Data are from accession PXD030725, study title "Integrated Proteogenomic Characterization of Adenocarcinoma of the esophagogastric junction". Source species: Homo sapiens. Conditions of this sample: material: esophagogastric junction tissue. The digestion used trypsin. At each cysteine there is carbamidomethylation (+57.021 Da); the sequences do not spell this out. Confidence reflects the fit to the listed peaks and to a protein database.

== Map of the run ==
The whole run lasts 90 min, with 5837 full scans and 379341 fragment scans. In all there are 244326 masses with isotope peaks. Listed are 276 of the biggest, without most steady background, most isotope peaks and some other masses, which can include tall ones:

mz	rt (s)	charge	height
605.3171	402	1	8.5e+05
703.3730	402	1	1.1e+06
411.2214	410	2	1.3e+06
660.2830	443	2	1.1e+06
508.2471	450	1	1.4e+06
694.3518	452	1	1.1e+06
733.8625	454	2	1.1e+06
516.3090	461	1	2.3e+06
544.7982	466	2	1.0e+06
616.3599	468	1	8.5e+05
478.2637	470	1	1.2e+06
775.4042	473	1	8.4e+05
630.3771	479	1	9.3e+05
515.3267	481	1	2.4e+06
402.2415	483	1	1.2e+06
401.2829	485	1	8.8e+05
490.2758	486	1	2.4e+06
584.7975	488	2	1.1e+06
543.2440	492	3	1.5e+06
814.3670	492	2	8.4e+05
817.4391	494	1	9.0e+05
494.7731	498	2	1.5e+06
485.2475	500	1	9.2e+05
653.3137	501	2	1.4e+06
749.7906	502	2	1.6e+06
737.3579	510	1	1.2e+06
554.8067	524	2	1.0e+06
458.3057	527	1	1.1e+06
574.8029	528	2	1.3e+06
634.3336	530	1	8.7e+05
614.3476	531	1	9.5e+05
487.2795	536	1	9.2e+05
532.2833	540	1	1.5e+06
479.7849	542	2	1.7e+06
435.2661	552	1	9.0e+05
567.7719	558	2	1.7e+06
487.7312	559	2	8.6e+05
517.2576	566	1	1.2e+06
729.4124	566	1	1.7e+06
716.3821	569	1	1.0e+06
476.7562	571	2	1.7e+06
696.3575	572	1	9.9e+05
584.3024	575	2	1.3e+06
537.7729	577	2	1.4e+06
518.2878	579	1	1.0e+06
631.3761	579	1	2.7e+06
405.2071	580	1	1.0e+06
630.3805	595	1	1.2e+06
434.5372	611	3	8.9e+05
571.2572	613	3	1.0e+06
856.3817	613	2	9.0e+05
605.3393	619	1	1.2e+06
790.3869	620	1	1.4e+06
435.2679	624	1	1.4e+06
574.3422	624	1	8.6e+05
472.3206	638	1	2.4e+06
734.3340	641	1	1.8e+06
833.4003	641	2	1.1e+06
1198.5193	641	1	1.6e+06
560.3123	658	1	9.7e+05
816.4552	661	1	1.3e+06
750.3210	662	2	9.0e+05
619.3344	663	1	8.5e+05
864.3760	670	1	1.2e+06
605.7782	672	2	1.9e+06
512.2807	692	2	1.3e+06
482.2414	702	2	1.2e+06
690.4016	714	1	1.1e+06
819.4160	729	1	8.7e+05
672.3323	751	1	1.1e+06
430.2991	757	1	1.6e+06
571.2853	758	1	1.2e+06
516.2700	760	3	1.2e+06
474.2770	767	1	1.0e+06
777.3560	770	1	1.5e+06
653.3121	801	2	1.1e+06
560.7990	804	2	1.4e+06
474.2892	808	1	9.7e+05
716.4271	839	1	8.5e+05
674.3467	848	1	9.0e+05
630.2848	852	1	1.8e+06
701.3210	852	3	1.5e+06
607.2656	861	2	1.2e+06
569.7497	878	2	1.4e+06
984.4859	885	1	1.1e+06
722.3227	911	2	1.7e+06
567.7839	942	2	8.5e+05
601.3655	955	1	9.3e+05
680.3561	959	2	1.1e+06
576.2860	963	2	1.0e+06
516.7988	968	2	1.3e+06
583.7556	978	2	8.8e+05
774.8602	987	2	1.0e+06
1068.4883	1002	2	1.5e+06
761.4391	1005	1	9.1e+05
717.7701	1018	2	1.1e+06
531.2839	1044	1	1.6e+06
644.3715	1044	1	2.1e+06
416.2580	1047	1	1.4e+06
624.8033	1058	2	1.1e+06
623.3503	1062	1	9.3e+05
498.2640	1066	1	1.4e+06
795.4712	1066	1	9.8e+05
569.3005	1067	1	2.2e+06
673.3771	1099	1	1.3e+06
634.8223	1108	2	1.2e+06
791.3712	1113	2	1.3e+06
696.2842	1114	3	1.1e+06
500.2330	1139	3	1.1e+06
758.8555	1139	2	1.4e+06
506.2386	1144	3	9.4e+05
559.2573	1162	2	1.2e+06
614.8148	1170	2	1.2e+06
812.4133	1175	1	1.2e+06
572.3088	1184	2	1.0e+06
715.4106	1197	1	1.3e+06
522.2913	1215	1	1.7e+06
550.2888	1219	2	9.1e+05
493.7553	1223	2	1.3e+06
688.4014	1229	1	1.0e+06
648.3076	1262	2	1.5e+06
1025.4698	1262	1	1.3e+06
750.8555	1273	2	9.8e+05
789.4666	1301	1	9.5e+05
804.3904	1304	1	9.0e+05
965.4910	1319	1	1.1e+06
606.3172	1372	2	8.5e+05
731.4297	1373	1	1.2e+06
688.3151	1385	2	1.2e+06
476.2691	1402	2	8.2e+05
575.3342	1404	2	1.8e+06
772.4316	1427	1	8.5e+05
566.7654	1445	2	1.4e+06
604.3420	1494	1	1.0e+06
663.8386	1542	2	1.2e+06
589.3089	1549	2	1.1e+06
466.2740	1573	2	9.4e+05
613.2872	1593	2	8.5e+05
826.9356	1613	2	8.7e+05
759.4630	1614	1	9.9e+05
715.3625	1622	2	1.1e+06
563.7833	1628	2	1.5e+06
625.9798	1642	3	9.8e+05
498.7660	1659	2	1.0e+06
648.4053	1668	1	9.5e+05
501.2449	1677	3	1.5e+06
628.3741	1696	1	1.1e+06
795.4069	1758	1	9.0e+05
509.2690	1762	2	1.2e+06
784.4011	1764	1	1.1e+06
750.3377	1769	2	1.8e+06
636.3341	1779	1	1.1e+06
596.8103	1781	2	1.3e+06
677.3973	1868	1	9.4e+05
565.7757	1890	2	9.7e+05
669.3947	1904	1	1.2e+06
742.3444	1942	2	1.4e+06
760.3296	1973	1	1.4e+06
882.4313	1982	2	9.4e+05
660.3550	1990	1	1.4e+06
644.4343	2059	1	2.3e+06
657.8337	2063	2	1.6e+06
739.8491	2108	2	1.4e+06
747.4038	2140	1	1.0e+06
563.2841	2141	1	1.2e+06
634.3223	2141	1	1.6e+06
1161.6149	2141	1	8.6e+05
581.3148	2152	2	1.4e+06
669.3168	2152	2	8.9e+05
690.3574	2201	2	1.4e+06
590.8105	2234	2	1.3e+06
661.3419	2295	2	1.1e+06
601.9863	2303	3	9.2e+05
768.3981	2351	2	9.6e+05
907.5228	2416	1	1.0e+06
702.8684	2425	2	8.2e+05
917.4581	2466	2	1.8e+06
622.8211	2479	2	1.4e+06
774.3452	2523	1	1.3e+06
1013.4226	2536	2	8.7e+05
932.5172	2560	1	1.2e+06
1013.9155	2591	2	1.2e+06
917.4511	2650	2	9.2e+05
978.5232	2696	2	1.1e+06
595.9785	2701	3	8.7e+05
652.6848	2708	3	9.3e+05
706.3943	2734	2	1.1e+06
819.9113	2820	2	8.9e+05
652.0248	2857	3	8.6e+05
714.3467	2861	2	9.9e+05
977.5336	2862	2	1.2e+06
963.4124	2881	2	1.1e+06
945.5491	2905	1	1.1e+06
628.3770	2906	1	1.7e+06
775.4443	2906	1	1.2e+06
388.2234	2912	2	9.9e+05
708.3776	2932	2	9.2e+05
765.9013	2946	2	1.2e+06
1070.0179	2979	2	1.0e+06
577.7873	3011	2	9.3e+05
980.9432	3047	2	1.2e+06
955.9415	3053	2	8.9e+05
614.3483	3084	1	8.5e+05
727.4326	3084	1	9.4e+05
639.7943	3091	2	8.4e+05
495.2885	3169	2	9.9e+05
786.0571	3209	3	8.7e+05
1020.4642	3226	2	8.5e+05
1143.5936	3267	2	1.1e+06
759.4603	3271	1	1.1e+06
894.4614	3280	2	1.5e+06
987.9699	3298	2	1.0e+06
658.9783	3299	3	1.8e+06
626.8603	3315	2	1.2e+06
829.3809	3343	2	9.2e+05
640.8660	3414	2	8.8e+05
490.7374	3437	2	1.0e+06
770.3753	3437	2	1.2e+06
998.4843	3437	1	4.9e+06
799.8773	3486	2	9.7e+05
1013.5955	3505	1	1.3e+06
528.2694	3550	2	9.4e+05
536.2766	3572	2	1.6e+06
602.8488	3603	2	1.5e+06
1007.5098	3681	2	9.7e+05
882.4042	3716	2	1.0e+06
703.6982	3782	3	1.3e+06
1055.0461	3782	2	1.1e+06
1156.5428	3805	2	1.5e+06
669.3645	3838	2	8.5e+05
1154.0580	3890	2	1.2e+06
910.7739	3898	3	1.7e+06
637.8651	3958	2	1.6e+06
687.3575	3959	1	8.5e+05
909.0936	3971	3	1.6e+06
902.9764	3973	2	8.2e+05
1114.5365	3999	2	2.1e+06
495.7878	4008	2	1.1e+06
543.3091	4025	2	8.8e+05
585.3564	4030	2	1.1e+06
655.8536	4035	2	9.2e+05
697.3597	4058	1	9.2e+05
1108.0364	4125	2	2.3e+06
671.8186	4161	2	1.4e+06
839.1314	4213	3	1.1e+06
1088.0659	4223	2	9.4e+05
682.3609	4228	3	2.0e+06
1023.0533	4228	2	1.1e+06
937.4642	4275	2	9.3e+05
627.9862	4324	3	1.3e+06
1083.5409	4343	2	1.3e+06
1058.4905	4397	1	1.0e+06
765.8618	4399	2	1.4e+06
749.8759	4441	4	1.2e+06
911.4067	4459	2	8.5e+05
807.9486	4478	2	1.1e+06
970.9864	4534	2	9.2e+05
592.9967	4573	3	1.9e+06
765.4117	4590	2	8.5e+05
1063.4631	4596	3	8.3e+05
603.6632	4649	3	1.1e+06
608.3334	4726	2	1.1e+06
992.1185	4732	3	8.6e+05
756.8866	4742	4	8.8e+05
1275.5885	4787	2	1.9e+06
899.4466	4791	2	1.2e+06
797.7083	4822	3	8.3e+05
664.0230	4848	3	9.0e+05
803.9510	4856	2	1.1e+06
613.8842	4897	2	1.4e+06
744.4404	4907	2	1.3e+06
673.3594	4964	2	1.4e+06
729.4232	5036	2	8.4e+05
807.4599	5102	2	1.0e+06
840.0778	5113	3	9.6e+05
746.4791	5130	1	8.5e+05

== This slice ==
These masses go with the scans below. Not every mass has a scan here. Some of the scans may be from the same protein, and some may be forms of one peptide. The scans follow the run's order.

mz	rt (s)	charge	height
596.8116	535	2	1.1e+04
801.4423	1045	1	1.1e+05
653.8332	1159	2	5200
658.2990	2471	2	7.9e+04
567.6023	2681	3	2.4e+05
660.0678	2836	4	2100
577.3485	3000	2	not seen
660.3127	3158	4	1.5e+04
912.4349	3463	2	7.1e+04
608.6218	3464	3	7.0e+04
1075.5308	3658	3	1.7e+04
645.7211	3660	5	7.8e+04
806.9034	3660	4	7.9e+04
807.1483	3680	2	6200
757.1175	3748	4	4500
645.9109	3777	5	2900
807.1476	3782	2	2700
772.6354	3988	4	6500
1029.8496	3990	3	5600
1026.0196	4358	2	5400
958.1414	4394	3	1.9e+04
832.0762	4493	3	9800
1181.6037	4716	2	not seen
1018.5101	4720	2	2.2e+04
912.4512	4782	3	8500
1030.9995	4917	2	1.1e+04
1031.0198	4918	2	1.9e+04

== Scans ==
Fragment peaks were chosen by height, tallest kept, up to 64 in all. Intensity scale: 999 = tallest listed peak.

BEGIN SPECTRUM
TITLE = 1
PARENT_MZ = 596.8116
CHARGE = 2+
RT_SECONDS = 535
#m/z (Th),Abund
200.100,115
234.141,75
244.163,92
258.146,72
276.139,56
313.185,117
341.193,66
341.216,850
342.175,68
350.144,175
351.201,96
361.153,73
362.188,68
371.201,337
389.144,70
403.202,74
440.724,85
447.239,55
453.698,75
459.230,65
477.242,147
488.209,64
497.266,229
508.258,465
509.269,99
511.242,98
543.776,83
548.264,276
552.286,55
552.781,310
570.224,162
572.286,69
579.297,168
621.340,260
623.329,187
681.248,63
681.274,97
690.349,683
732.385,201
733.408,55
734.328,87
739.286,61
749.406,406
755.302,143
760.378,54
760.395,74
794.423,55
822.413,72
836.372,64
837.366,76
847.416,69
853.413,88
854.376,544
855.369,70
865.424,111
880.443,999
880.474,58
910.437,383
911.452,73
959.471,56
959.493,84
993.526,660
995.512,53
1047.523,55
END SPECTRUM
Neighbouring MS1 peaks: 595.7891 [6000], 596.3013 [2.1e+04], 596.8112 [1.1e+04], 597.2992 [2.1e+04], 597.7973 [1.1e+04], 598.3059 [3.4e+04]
Assignments: {"b2": 200.10, "y2": 234.14, "b3": 313.19, "y3": 371.20, "b7-NH3 2+": 403.20, "y7 2+": 440.72, "y8 2+": 497.27, "y4": 508.26, "y9-H2O 2+": 552.29, "y9-NH3 2+": 552.78, "b5": 572.29, "y5": 621.34, "y6-NH3": 732.39, "y6": 749.41, "b7": 822.41, "y7": 880.44, "b8": 959.49, "y8": 993.53}
Interpretation: AQIMQLHHSK (prob. 0.99)

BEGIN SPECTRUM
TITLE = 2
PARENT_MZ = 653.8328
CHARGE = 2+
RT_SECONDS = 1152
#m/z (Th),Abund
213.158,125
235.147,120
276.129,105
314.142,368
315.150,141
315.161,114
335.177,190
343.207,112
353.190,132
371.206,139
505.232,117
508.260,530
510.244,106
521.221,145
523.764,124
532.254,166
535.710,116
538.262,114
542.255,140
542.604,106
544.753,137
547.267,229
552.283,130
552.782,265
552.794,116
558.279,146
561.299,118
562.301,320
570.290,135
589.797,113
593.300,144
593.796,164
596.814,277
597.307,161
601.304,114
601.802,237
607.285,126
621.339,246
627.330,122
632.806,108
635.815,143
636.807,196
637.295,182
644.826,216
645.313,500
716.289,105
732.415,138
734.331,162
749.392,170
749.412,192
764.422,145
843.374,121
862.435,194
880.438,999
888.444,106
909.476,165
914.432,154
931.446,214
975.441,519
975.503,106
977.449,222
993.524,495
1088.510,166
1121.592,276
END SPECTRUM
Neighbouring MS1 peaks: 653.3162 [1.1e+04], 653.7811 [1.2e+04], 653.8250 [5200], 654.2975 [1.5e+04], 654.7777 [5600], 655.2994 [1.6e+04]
Compared with scan 1, this peptide measures about 114.04 Da heavier. Shared peaks include that scan's y3, y4, y5, y6, y7 and y8. Moved by the same mass: scan 1's b2 to 314.14 (b3 here).
Assignments: {"b3": 314.14, "y3-H2O": 353.19, "y3": 371.21, "y4": 508.26, "int(MQLH)": 510.24, "y9-H2O 2+": 552.28, "y9-NH3 2+": 552.78, "b5": 558.28, "y9 2+": 561.30, "y10 2+": 596.81, "y5": 621.34, "parent-H2O 2+": 644.83, "parent-NH3 2+": 645.31, "y6": 749.41, "y7-H2O": 862.44, "y7": 880.44, "y8-H2O": 975.50, "y8": 993.52, "y9": 1121.59}
Interpretation: NAQIMQLHHSK (prob. 0.99)

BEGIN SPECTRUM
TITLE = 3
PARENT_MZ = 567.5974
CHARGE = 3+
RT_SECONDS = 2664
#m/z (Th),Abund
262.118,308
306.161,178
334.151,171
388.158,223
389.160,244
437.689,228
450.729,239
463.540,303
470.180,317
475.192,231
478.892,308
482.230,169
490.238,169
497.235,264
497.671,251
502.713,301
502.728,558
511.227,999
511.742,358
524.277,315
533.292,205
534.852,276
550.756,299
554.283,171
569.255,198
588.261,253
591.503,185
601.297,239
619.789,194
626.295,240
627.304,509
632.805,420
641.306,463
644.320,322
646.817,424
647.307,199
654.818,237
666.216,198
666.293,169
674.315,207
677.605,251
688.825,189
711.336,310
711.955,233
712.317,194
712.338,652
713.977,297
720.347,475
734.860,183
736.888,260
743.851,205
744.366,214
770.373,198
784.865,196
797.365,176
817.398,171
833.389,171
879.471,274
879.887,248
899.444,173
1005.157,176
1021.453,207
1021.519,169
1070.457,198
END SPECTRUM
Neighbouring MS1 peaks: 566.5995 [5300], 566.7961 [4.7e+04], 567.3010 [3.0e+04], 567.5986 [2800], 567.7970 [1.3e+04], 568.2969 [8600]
Assignments: {"b2": 262.12, "b10-NH3 2+": 502.71, "b10 2+": 511.23, "y10-NH3 2+": 626.30, "b12 2+": 641.31, "b7-NH3": 666.29, "y13-H2O 2+": 711.34, "y13 2+": 720.35, "b14 2+": 784.87, "b8": 797.37, "b10": 1021.45}
Interpretation: FNGGGHINHSIFWTN (prob. 0.55); alternatively another sequence or form (prob. 0.45)

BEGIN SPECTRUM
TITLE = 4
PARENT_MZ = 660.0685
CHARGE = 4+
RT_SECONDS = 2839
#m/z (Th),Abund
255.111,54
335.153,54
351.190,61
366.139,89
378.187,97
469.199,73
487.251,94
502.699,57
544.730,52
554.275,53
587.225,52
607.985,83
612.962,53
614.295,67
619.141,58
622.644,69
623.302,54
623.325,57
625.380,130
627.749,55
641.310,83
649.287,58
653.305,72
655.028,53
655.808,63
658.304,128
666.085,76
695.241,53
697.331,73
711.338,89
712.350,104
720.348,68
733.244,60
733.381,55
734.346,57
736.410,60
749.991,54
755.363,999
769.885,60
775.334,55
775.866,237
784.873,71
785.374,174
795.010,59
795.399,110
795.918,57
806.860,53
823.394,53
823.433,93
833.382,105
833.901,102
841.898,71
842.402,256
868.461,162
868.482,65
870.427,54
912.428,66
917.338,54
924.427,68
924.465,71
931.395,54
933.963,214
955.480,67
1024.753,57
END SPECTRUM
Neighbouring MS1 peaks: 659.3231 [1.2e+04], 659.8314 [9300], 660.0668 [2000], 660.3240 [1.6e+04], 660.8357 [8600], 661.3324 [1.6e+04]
Assignments: {"y8 2+": 378.19, "y5": 487.25, "y17 3+": 614.30, "y24 4+": 623.30, "b12 2+": 641.31, "parent-NH3 4+": 655.81, "y7": 658.30, "b13 2+": 734.35, "y8": 755.36, "b14-H2O 2+": 775.87, "b14 2+": 784.87, "b15-NH3 2+": 833.38, "b15 2+": 841.90, "y9": 842.40, "y17-NH3 2+": 912.43, "y10": 955.48}
Interpretation: FNGGGHINHSIFWTNLSPNGGGEPK (prob. 0.90)

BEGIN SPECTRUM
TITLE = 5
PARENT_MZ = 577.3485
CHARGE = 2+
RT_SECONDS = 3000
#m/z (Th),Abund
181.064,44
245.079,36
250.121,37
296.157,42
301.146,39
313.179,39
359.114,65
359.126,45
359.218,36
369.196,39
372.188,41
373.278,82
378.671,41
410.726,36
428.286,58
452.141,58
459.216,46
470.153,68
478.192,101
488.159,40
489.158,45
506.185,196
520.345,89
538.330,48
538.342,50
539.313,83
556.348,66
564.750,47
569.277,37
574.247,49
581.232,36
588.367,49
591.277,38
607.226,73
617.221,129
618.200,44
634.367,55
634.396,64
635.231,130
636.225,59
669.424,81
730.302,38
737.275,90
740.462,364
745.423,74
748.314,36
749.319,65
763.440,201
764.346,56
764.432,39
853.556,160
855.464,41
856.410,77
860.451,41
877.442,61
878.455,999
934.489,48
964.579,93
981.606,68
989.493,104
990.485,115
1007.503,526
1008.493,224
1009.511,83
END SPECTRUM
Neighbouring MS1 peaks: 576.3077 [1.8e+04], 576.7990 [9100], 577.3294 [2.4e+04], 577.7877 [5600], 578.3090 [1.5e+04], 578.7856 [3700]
Assignments: {"b3": 301.15, "y4": 428.29, "y5-NH3": 539.31, "y5": 556.35, "y6": 669.42, "y7": 740.46, "y8": 853.56, "y9-NH3": 964.58, "y9": 981.61}
Interpretation: TAQIALQPALK (prob. 0.99)

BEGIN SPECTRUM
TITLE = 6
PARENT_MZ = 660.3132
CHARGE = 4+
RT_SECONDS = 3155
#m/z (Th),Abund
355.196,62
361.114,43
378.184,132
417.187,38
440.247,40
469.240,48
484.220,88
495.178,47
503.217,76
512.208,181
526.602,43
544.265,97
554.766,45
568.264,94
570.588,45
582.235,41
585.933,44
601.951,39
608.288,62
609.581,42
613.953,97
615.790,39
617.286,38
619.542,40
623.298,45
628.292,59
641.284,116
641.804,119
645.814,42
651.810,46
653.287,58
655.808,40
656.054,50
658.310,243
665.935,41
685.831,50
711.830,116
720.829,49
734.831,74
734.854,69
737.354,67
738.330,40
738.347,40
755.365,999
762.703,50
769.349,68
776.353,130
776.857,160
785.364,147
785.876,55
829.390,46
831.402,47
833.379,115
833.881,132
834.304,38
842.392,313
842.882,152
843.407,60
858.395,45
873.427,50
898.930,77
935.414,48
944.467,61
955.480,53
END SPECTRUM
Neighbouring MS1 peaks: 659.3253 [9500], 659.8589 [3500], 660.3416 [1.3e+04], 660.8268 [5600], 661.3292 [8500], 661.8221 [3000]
Against scan 4, this peptide measures about 0.98 Da heavier. The peaks in common include scan 4's y7, y8, y8 2+, y9 and y10. Moved by the same mass, divided by the ion's charge: scan 4's b12 2+ to 641.80, b13 2+ to 734.83, b14 2+ to 785.36.
Assignments: {"y3-H2O": 355.20, "y8 2+": 378.18, "y5-H2O": 469.24, "b10-NH3 2+": 503.22, "int(PNGGGE)": 512.21, "y6": 544.27, "b11 2+": 568.26, "y7-NH3": 641.28, "b12 2+": 641.80, "parent-H2O 4+": 655.81, "parent-NH3 4+": 656.05, "y7": 658.31, "b13 2+": 734.83, "y8-H2O": 737.35, "y8-NH3": 738.35, "y8": 755.37, "b14-H2O 2+": 776.35, "b14-NH3 2+": 776.86, "b14 2+": 785.36, "b15-H2O 2+": 833.38, "b15-NH3 2+": 833.88, "y9": 842.39, "y16-H2O 2+": 843.41, "b16 2+": 898.93, "b9": 935.41, "y10": 955.48}
Interpretation: FN[+0.9840]GGGHINHSIFWTNLSPNGGGEPK (prob. 0.75); alternatively FNGGGHIN[+0.9840]HSIFWTNLSPNGGGEPK (prob. 0.10); alternatively another sequence or form (prob. 0.15)

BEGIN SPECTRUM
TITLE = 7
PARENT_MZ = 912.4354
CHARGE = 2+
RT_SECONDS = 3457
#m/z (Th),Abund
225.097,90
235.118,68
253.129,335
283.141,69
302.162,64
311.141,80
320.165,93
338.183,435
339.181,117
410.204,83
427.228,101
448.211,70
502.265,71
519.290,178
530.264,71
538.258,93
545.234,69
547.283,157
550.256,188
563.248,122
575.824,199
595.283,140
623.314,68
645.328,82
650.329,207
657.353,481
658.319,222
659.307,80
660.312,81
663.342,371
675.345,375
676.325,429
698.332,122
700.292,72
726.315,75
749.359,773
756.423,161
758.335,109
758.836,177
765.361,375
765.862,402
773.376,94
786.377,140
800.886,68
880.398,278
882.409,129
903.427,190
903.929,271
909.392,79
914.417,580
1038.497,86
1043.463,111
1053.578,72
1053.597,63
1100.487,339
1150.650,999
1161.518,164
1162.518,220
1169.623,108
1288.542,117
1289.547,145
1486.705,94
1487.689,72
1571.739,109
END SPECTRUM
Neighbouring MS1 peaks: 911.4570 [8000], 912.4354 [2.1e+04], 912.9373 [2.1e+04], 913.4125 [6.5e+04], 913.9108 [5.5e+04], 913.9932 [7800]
Assignments: {"b2": 225.10, "y2-H2O": 235.12, "y2": 253.13, "b3-H2O": 320.17, "b3": 338.18, "b5": 550.26, "y6": 623.31, "b6-H2O": 645.33, "b6": 663.34, "y7": 786.38, "parent-H2O 2+": 903.43, "parent-NH3 2+": 903.93, "b9": 1038.50, "y10": 1161.52, "y10 iso1": 1162.52, "y13": 1486.71, "b14": 1571.74}
Interpretation: HSLPDLPYDYGALEPH (prob. 0.85); alternatively another sequence or form (prob. 0.15)

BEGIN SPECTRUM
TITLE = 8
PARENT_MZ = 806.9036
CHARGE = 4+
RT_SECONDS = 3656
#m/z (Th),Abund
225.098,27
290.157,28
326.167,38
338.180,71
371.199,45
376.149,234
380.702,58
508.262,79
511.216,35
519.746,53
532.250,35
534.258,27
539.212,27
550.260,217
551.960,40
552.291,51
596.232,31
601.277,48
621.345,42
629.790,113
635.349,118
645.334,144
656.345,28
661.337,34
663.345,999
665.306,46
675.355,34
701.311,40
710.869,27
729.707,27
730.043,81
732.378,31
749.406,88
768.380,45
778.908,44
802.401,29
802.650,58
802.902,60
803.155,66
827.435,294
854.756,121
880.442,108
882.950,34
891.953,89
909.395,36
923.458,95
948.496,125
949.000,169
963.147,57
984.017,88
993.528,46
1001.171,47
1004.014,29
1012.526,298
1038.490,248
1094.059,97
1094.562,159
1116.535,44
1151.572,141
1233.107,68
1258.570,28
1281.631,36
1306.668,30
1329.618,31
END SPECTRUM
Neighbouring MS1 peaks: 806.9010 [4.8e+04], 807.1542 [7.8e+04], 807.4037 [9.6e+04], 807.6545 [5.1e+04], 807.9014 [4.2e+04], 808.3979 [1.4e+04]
Relative to scan 7, the neutral mass is about 1400.73 Da heavier. The peaks in common include scan 7's b2, b3, b5, b6 and b9.
Assignments: {"b2": 225.10, "int(LPD)": 326.17, "b3": 338.18, "y3": 371.20, "int(PYD)": 376.15, "b7 2+": 380.70, "y4": 508.26, "b9 2+": 519.75, "b5-H2O": 532.25, "int(PYDY)": 539.21, "b5": 550.26, "y14 3+": 551.96, "y9-H2O 2+": 552.29, "int(PYDYG)": 596.23, "b10 2+": 601.28, "y5": 621.35, "b11 2+": 629.79, "a6": 635.35, "b6-H2O": 645.33, "y17 3+": 656.35, "int(PHINAQ)": 661.34, "b6": 663.35, "b12 2+": 665.31, "y18 3+": 675.36, "int(PDLPYD)": 701.31, "y19 3+": 729.71, "y6-NH3": 732.38, "y6": 749.41, "y13 2+": 778.91, "parent-H2O 4+": 802.40, "parent-NH3 4+": 802.65, "parent-NH3 4+ iso1": 802.90, "parent-NH3 4+ iso2": 803.16, "y14 2+": 827.44, "y22 3+": 854.76, "y7": 880.44, "y15-H2O 2+": 882.95, "y15 2+": 891.95, "b8": 923.46, "y16 2+": 948.50, "y16 2+ iso1": 949.00, "y25 3+": 963.15, "y17 2+": 984.02, "y8": 993.53, "y18-NH3 2+": 1004.01, "y18 2+": 1012.53, "b9": 1038.49, "y19 2+": 1094.06, "y19 2+ iso1": 1094.56, "b20 2+": 1116.54, "y20 2+": 1151.57, "y21 2+": 1233.11, "b11": 1258.57, "y22 2+": 1281.63, "y11": 1306.67, "b12": 1329.62}
Interpretation: HSLPDLPYDYGALEPHINAQIMQLHHSK (prob. 0.99)

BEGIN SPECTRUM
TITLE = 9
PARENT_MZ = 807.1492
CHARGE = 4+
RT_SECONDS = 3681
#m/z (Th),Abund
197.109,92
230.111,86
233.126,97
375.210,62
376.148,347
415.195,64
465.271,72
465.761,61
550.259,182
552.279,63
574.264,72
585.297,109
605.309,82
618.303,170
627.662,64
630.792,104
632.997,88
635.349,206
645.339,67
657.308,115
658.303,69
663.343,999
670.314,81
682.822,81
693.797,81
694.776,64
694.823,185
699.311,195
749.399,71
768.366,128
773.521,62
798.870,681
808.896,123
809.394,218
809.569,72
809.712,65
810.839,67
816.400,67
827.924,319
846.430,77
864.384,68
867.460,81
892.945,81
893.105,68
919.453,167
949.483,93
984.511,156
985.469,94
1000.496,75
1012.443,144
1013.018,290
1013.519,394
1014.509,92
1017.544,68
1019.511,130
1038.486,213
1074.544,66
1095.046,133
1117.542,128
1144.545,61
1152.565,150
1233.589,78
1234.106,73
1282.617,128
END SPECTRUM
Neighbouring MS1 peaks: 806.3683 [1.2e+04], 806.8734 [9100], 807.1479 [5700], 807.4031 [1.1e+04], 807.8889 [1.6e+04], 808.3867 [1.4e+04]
Compared with scan 8, the neutral mass is about 0.98 Da heavier. Shared peaks include scan 8's b5, b6, b9 and y6. Moved by the same mass, divided by the ion's charge: scan 8's y14 2+ to 827.92, y14 3+ to 552.28, y17 2+ to 984.51, y18 2+ to 1013.02, y21 2+ to 1233.59.
Assignments: {"y6 2+": 375.21, "int(PYD)": 376.15, "b5": 550.26, "y14 3+": 552.28, "y16 3+": 633.00, "a6": 635.35, "b6-H2O": 645.34, "b6": 663.34, "y6": 749.40, "y20 3+": 768.37, "y14 2+": 827.92, "y17 2+": 984.51, "y18 2+": 1013.02, "y18 2+ iso1": 1013.52, "b9": 1038.49, "y21 2+": 1233.59}
Interpretation: HSLPDLPYDYGALEPHIN[+0.9840]AQIMQLHHSK (prob. 0.65); alternatively HSLPDLPYDYGALEPHINAQ[+0.9840]IMQLHHSK (prob. 0.20); alternatively another sequence or form (prob. 0.15)

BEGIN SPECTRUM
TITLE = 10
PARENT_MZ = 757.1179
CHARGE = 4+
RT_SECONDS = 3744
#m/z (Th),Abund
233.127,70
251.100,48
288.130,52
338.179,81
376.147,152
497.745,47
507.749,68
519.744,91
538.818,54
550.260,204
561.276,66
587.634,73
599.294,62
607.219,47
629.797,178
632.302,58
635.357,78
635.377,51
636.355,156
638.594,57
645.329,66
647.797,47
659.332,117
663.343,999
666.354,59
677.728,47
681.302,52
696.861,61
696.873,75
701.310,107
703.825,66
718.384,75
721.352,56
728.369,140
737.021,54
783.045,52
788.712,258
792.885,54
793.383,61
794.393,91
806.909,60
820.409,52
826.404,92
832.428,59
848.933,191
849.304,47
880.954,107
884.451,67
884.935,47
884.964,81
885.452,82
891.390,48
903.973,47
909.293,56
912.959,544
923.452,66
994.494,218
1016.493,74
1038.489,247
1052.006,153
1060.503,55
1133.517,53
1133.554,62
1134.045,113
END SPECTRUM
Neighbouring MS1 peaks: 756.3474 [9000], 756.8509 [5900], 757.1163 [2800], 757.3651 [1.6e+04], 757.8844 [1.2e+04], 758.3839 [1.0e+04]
Compared with scan 8, the neutral mass is about 199.14 Da lighter. Shared peaks include scan 8's b3, b5, b6, b8, b9, b9 2+ and b11 2+. Moved by the same mass, divided by the ion's charge: that scan's y7 to 681.30 (y5 here), y8 to 794.39 (y6 here), y16 2+ to 848.93 (y14 2+ here), y17 2+ to 884.45 (y15 2+ here), y18 2+ to 912.96 (y16 2+ here).
Assignments: {"b3": 338.18, "int(PYD)": 376.15, "b9 2+": 519.74, "b5": 550.26, "b11 2+": 629.80, "b6-H2O": 645.33, "b6": 663.34, "y5": 681.30, "int(PDLPYD)": 701.31, "y6": 794.39, "y14 2+": 848.93, "y15 2+": 884.45, "y16 2+": 912.96, "b8": 923.45, "y17 2+": 994.49, "b9": 1038.49, "y18 2+": 1052.01, "y19 2+": 1133.55}
Interpretation: HSLPDLPYDYGALEPHINAQIM[+15.9949]QLHH (prob. 0.85); alternatively another sequence or form (prob. 0.15)

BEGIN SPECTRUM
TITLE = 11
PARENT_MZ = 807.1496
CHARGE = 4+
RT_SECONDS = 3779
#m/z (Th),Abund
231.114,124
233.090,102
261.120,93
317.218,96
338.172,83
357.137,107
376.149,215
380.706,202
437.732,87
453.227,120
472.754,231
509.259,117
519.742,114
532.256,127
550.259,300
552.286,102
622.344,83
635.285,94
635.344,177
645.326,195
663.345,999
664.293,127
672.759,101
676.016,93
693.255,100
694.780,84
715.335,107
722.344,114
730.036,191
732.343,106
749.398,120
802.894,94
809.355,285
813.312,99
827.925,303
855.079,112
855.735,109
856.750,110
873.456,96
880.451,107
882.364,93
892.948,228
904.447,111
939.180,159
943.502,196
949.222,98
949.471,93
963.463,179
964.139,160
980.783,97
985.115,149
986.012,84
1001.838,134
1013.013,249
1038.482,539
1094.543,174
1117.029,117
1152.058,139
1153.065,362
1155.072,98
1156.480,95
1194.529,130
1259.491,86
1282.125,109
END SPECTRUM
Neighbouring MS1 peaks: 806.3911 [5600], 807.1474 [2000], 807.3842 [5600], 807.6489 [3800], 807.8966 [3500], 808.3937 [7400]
Compared with scan 8, this peptide measures about 0.98 Da heavier. Recurring here: scan 8's b5, b6, b7 2+, b9, b9 2+, y6 and y7. Shifted by that mass, divided by the ion's charge: that scan's b20 2+ to 1117.03, y14 2+ to 827.93, y14 3+ to 552.29, y18 2+ to 1013.01, y19 2+ to 1094.54.
Assignments: {"int(PY)": 261.12, "int(PYD)": 376.15, "b7 2+": 380.71, "b8-H2O 2+": 453.23, "b9 2+": 519.74, "b5-H2O": 532.26, "b5": 550.26, "y14 3+": 552.29, "a6": 635.34, "b6-H2O": 645.33, "b6": 663.35, "y19 3+": 730.04, "y6": 749.40, "parent-NH3 4+": 802.89, "y14 2+": 827.93, "y22 3+": 855.08, "y7": 880.45, "y25 3+": 963.46, "y18 2+": 1013.01, "b9": 1038.48, "y19 2+": 1094.54, "b20 2+": 1117.03, "y20 2+": 1152.06, "y22 2+": 1282.13}
Interpretation: HSLPDLPYDYGALEPHIN[+0.9840]AQIMQLHHSK (prob. 0.60); alternatively HSLPDLPYDYGALEPHINAQ[+0.9840]IMQLHHSK (prob. 0.20); alternatively another sequence or form (prob. 0.20)

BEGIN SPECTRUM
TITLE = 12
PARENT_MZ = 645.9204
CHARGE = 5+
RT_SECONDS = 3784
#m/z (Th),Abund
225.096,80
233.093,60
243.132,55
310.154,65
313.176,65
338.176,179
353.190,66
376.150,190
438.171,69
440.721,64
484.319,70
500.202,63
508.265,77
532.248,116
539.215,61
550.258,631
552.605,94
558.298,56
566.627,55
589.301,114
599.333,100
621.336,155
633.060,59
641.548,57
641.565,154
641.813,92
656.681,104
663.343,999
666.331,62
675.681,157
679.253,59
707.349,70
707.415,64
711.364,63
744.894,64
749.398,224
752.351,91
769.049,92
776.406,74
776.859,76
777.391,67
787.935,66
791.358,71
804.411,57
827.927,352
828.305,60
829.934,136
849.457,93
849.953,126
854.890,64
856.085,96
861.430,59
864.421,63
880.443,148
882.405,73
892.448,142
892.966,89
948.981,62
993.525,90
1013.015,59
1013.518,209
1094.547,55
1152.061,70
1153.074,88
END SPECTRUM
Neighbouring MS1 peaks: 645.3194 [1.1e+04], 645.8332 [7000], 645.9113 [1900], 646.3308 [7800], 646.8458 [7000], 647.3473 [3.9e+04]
Compared with scan 8, this peptide measures about 0.98 Da heavier. Shared peaks include that scan's b3, b5, b6, y4, y5, y6, y7 and y8. Shifted by that mass, divided by the ion's charge: that scan's y14 2+ to 827.93, y15 2+ to 892.45, y16 2+ to 948.98, y17 3+ to 656.68, y18 2+ to 1013.02.
Assignments: {"b2": 225.10, "int(LE)": 243.13, "b3": 338.18, "y3-H2O": 353.19, "int(PYD)": 376.15, "y7 2+": 440.72, "y4": 508.27, "b5-H2O": 532.25, "int(PYDY)": 539.22, "b5": 550.26, "y5": 621.34, "y17 3+": 656.68, "b6": 663.34, "y18 3+": 675.68, "y6": 749.40, "y14 2+": 827.93, "y7": 880.44, "y15 2+": 892.45, "y16 2+": 948.98, "y8": 993.53, "y18 2+": 1013.02, "y19 2+": 1094.55, "y20 2+": 1152.06}
Interpretation: HSLPDLPYDYGALEPHIN[+0.9840]AQIMQLHHSK (prob. 0.70); alternatively HSLPDLPYDYGALEPHINAQ[+0.9840]IMQLHHSK (prob. 0.20)

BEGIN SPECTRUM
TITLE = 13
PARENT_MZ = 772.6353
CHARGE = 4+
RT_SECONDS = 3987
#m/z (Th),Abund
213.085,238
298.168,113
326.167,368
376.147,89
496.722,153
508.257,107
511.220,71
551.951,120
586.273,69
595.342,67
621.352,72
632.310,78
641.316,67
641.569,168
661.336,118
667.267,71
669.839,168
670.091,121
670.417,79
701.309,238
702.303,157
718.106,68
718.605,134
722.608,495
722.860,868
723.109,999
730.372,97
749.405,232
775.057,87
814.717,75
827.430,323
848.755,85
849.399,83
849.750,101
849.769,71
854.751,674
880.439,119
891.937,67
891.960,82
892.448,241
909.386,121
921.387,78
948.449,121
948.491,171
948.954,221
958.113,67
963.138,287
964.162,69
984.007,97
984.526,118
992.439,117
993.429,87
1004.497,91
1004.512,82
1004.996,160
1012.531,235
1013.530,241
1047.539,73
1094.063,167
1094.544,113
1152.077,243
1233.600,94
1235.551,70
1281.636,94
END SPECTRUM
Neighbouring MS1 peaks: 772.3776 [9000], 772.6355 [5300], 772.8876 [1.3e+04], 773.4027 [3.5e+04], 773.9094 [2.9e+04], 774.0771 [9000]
Compared with scan 8, the neutral mass is about 137.07 Da lighter. Shared peaks include scan 8's y15 2+, y16 2+, y17 2+, y18 2+, y19 2+, y22 2+, y22 3+ and y25 3+.
Assignments: {"b3": 298.17, "int(LPD)": 326.17, "int(PYD)": 376.15, "y4": 508.26, "y14 3+": 551.95, "y5": 621.35, "int(PHINAQ)": 661.34, "int(PYDYGA)": 667.27, "int(PDLPYD)": 701.31, "y25 4+": 722.61, "y25 4+ iso1": 722.86, "y25 4+ iso2": 723.11, "y6": 749.41, "y14 2+": 827.43, "y22 3+": 854.75, "y7": 880.44, "y15 2+": 891.96, "y23 3+": 892.45, "b17 2+": 948.45, "y16 2+": 948.49, "b17 2+ iso1": 948.95, "y25 3+": 963.14, "y17 2+": 984.01, "y18 2+": 1012.53, "y19 2+": 1094.06, "y22 2+": 1281.64}
Interpretation: SLPDLPYDYGALEPHINAQIMQLHHSK (prob. 0.99)

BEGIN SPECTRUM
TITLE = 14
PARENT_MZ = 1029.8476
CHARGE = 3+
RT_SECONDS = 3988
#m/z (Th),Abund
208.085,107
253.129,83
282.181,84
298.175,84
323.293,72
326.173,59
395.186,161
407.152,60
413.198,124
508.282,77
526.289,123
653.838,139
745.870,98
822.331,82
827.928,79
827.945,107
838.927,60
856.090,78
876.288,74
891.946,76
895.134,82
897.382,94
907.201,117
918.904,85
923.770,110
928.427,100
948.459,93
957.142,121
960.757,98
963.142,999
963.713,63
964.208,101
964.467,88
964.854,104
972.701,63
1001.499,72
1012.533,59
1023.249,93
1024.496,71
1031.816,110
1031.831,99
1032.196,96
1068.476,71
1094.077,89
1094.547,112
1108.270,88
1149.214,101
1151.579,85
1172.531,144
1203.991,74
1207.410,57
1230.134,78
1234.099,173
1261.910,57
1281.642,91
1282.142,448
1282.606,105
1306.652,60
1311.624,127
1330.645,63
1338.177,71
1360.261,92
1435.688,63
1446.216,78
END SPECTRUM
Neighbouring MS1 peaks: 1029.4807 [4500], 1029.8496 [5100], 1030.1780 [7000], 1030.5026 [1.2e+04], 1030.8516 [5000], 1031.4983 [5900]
Same neutral mass as scan 13, in a different charge state and at about the same time. The peaks in common include that scan's b3, b17 2+, y15 2+, y18 2+, y19 2+, y22 2+ and y25 3+.
Assignments: {"b3": 298.18, "int(LPD)": 326.17, "b4-H2O": 395.19, "b4": 413.20, "b5-H2O": 508.28, "b5": 526.29, "y11 2+": 653.84, "y15 2+": 891.95, "b17 2+": 948.46, "y25 3+": 963.14, "y18 2+": 1012.53, "y19 2+": 1094.08, "y20 2+": 1151.58, "b22 2+": 1234.10, "y22 2+": 1281.64, "b23-NH3 2+": 1282.14, "y11": 1306.65, "y23 2+": 1338.18, "y25-NH3 2+": 1435.69}
Interpretation: SLPDLPYDYGALEPHINAQIMQLHHSK (prob. 0.90)

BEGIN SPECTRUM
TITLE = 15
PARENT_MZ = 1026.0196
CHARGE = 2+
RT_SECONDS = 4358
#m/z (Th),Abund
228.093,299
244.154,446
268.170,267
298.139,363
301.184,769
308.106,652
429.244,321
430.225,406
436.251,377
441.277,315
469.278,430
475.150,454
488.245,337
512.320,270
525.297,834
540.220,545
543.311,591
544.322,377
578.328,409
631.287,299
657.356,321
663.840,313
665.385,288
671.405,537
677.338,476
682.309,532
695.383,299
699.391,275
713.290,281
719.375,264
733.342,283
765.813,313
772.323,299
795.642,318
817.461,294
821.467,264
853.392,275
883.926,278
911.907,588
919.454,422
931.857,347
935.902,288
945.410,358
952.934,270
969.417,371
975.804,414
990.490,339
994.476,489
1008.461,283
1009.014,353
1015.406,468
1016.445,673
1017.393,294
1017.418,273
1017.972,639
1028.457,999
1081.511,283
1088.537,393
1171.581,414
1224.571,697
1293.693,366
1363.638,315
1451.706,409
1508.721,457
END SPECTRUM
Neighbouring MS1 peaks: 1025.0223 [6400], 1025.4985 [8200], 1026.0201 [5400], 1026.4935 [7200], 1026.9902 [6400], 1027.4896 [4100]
Assignments: {"b6-H2O": 525.30, "b6": 543.31, "y5": 578.33, "a8": 671.41, "b8": 699.39, "y11": 1224.57, "y13": 1451.71, "y14": 1508.72}
Interpretation: LTAASVGVQGSGWGW[+15.9949]LGFNK (prob. 0.20); alternatively LTAASVGVQGSGW[+15.9949]GWLGFNK (prob. 0.15); alternatively another sequence or form (prob. 0.65)

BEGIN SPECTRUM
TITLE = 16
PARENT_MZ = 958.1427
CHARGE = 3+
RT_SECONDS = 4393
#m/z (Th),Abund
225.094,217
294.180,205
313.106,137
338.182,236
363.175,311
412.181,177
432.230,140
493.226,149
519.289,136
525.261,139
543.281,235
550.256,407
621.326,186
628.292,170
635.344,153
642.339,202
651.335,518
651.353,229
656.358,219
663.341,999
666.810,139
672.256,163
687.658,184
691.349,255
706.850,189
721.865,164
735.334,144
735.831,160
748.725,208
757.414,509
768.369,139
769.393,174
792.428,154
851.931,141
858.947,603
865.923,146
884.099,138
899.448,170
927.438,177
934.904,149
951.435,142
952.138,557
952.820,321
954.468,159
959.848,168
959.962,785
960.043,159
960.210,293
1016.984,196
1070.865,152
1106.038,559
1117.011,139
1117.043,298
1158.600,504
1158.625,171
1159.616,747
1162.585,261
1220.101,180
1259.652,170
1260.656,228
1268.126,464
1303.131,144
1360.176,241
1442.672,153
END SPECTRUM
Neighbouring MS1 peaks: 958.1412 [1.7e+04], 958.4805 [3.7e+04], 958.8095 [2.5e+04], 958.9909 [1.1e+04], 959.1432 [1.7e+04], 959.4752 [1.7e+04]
Relative to scan 8, this peptide measures about 352.18 Da lighter. Shared peaks include scan 8's b2, b3, b5 and b6. Shifted by that mass, divided by the ion's charge: scan 8's y11 to 954.47 (y8 here), y14 2+ to 651.34 (y11 2+ here).
Assignments: {"b2": 225.09, "b3": 338.18, "b5": 550.26, "a6": 635.34, "y11 2+": 651.34, "b6": 663.34, "y12-H2O 2+": 706.85, "y6": 769.39, "parent-H2O 3+": 952.14, "y8": 954.47, "b17 2+": 959.96, "b18 2+": 1016.98, "y22 2+": 1268.13, "b13": 1442.67}
Interpretation: HSLPDLPYDYGALEPHINAQIMQLH (prob. 0.80); alternatively another sequence or form (prob. 0.20)

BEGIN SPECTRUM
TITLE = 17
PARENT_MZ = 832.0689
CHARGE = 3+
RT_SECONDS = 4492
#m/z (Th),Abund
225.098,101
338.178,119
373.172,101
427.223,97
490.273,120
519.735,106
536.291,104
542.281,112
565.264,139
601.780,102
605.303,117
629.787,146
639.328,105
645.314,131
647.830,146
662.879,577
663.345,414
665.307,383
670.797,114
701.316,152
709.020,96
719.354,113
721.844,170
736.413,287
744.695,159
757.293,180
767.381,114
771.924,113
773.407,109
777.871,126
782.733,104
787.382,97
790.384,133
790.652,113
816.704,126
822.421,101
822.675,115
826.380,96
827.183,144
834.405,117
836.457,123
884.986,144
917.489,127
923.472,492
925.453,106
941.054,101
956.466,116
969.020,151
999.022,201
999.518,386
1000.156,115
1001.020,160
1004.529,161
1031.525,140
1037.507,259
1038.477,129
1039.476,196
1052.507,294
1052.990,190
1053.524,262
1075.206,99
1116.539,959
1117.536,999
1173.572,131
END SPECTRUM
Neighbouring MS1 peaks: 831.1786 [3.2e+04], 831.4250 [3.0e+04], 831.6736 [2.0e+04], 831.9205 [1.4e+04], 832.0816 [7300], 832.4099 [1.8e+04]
Against scan 7, this peptide measures about 670.33 Da heavier. The peaks in common include that scan's b2, b3, b6 and b9.
Assignments: {"b2": 225.10, "b3": 338.18, "b11 2+": 629.79, "b6": 663.35, "b12 2+": 665.31, "int(PDLPYD)": 701.32, "b13 2+": 721.84, "y14-NH3 2+": 777.87, "b8": 923.47, "b9": 1038.48, "y9": 1052.51, "b20 2+": 1116.54}
Interpretation: HSLPDLPYDYGALEPHINAQIM (prob. 0.90)

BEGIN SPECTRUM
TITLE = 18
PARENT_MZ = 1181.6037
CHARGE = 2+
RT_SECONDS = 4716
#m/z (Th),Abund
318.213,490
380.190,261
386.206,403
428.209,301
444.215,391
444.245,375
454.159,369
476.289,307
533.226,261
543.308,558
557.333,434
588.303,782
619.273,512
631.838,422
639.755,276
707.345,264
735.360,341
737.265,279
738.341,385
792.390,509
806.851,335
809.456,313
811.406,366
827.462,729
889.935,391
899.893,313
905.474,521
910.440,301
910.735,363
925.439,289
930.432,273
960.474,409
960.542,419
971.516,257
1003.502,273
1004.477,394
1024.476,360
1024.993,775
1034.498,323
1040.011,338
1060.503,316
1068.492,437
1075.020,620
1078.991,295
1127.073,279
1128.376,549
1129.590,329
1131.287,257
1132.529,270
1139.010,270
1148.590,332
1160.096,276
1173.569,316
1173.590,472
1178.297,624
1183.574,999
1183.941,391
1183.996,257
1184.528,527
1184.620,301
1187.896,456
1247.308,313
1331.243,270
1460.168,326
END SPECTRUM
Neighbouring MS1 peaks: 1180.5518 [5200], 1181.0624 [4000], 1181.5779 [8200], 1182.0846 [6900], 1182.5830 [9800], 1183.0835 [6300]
Assignments: {"b5": 444.25, "b6": 543.31, "y4": 588.30, "y6": 792.39, "b9-H2O": 809.46, "b9": 827.46, "y7": 905.47, "y16 2+": 910.44, "b11": 971.52, "y18 2+": 1003.50, "y9": 1148.59}
Interpretation: LTAASVGVQGSGWGWLGFNK[+42.0106]ER (prob. 0.35); alternatively another sequence or form (prob. 0.65)

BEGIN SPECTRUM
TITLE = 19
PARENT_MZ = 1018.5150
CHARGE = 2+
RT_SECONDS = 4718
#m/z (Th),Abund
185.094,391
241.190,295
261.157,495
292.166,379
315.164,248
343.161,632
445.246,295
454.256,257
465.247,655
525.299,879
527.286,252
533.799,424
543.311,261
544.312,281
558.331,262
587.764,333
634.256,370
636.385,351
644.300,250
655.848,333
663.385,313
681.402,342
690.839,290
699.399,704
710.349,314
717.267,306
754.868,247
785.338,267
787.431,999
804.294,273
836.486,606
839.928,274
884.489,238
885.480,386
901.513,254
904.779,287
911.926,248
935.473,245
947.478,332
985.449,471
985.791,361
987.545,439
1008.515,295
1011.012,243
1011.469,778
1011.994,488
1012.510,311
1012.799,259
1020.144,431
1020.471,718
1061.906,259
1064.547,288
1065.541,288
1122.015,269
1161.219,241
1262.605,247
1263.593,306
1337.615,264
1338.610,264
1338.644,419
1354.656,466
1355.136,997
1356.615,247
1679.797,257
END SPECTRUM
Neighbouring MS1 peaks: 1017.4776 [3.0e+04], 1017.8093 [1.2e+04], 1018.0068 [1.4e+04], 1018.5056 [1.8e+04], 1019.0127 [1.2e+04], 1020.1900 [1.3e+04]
Assignments: {"y2": 261.16, "int(ASVG)": 315.16, "int(GVQ[+0.9840]G)": 343.16, "y4": 465.25, "b6-H2O": 525.30, "b6": 543.31, "b8-H2O": 681.40, "b8": 699.40, "y13-NH3 2+": 710.35, "b10": 885.48, "b12-NH3": 1012.51, "y9": 1064.55, "y9 iso1": 1065.54, "y12": 1337.62, "y12 iso1": 1338.61, "y16": 1679.80}
Interpretation: LTAASVGVQ[+0.9840]GSGWGWLGFNK (prob. 0.25); alternatively LTAASVGVQGSGWGWLGFNK isolated at M+1 (prob. 0.05); alternatively another sequence or form (prob. 0.70)

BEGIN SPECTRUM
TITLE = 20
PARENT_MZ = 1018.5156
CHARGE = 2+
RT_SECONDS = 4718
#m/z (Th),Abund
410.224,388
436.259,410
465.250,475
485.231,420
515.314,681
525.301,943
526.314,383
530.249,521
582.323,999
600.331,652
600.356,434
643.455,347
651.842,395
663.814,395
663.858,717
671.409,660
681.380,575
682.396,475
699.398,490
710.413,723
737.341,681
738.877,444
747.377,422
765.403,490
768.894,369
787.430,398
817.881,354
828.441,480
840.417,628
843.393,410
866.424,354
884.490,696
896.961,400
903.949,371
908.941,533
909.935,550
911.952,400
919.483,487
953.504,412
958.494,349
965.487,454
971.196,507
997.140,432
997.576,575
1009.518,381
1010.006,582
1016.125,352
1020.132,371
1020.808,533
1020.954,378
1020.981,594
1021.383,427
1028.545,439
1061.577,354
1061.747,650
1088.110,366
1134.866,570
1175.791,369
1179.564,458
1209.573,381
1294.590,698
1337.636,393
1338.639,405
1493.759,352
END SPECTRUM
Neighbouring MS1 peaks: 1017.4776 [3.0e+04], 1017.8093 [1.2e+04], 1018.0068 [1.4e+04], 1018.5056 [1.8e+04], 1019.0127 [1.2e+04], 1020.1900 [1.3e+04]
Assignments: nothing assigned
Interpretation: unassigned

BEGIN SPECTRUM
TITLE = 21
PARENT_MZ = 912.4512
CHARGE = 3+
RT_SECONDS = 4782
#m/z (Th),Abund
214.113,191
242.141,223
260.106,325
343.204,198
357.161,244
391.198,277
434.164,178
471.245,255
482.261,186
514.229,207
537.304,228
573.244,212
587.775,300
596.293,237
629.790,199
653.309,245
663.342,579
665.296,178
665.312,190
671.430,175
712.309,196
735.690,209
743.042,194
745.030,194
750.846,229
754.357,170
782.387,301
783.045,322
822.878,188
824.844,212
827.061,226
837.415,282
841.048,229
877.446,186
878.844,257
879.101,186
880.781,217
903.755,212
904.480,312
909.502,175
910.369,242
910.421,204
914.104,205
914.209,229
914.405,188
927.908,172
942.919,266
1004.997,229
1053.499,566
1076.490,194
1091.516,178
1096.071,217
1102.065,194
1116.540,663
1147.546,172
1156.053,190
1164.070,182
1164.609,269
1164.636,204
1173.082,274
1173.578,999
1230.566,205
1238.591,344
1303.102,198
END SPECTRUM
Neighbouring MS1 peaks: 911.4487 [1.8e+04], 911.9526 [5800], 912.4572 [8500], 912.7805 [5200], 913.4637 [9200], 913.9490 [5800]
Compared with scan 17, this peptide measures about 241.15 Da heavier. Shared peaks include scan 17's b6, b11 2+, b12 2+ and b20 2+.
Assignments: {"y3": 391.20, "b11 2+": 629.79, "b6": 663.34, "b12 2+": 665.31, "b20 2+": 1116.54, "b21-H2O 2+": 1164.07, "y10": 1164.61, "b21 2+": 1173.08, "b22 2+": 1238.59}
Interpretation: HSLPDLPYDYGALEPHINAQIMQL (prob. 0.50); alternatively another sequence or form (prob. 0.50)

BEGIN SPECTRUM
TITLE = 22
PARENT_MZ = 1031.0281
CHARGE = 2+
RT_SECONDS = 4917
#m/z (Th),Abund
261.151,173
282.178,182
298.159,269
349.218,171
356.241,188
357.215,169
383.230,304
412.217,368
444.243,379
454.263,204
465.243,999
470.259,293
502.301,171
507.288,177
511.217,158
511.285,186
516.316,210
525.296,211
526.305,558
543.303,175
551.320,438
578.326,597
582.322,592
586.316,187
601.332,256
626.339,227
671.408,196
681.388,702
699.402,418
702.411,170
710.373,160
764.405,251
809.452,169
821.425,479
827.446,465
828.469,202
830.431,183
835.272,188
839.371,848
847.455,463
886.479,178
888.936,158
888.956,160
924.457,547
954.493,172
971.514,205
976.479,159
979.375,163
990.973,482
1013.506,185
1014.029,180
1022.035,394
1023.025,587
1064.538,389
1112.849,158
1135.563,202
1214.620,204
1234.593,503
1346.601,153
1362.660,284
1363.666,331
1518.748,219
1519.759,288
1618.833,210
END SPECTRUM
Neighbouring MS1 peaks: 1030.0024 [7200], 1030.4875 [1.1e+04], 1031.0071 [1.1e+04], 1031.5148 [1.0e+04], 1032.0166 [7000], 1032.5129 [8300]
Assignments: nothing assigned
Interpretation: no reliable match

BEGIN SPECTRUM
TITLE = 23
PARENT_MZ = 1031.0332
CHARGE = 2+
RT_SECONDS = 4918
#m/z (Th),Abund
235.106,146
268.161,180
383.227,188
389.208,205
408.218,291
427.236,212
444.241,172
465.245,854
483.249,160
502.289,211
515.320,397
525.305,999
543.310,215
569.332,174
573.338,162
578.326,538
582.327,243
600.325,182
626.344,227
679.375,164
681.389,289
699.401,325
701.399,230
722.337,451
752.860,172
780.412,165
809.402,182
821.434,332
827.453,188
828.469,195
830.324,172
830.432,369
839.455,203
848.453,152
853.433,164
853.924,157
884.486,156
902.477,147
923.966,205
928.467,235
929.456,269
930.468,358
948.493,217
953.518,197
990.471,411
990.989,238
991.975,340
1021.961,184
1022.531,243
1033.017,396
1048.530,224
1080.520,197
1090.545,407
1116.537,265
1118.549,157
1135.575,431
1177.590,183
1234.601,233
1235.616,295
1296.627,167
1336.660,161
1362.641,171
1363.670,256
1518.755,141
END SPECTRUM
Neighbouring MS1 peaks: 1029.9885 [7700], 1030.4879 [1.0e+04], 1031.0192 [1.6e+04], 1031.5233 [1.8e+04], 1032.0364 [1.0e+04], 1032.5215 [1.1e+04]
Assignments: nothing assigned
Interpretation: unassigned

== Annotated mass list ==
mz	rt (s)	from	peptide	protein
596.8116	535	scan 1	AQIMQLHHSK	SOD2
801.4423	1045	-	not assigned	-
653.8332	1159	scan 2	NAQIMQLHHSK	SOD2
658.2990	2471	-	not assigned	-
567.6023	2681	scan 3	FNGGGHINHSIFWTN (uncertain)	SOD2, if the peptide is right
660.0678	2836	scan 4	FNGGGHINHSIFWTNLSPNGGGEPK	SOD2
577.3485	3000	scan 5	TAQIALQPALK	SOD2
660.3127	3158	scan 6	FN[+0.9840]GGGHINHSIFWTNLSPNGGGEPK (uncertain)	SOD2, if the peptide is right
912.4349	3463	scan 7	HSLPDLPYDYGALEPH	SOD2
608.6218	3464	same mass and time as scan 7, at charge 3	HSLPDLPYDYGALEPH	SOD2
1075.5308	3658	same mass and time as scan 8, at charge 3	HSLPDLPYDYGALEPHINAQIMQLHHSK	SOD2
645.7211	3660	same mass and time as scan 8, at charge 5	HSLPDLPYDYGALEPHINAQIMQLHHSK	SOD2
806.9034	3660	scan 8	HSLPDLPYDYGALEPHINAQIMQLHHSK	SOD2
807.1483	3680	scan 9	HSLPDLPYDYGALEPHIN[+0.9840]AQIMQLHHSK (site uncertain)	SOD2
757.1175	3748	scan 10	HSLPDLPYDYGALEPHINAQIM[+15.9949]QLHH	SOD2
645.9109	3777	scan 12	HSLPDLPYDYGALEPHIN[+0.9840]AQIMQLHHSK (site uncertain)	SOD2
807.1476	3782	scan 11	HSLPDLPYDYGALEPHIN[+0.9840]AQIMQLHHSK (uncertain)	SOD2, if the peptide is right
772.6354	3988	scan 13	SLPDLPYDYGALEPHINAQIMQLHHSK	SOD2
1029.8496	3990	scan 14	SLPDLPYDYGALEPHINAQIMQLHHSK	SOD2
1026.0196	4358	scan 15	LTAASVGVQGSGWGW[+15.9949]LGFNK (only a guess)	SOD2, if the peptide is right
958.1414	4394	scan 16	HSLPDLPYDYGALEPHINAQIMQLH (uncertain)	SOD2, if the peptide is right
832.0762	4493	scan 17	HSLPDLPYDYGALEPHINAQIM	SOD2
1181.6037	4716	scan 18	LTAASVGVQGSGWGWLGFNK[+42.0106]ER (only a guess)	SOD2, if the peptide is right
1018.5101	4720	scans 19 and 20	LTAASVGVQ[+0.9840]GSGWGWLGFNK (only a guess)	SOD2, if the peptide is right
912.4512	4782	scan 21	HSLPDLPYDYGALEPHINAQIMQL (uncertain)	SOD2, if the peptide is right
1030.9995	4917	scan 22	not assigned	-
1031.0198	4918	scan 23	not assigned	-

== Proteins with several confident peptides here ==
- Scans 1, 2, 4, 5, 7, 8, 9, 10, 12, 13, 14 and 17: 9 peptides of Superoxide dismutase [Mn], mitochondrial (SOD2, P04179). These scans cover residues 26-53 and 79-114 of its 222 residues. Scans 3, 6, 11, 15, 16, 18, 19 and 21 may belong here too.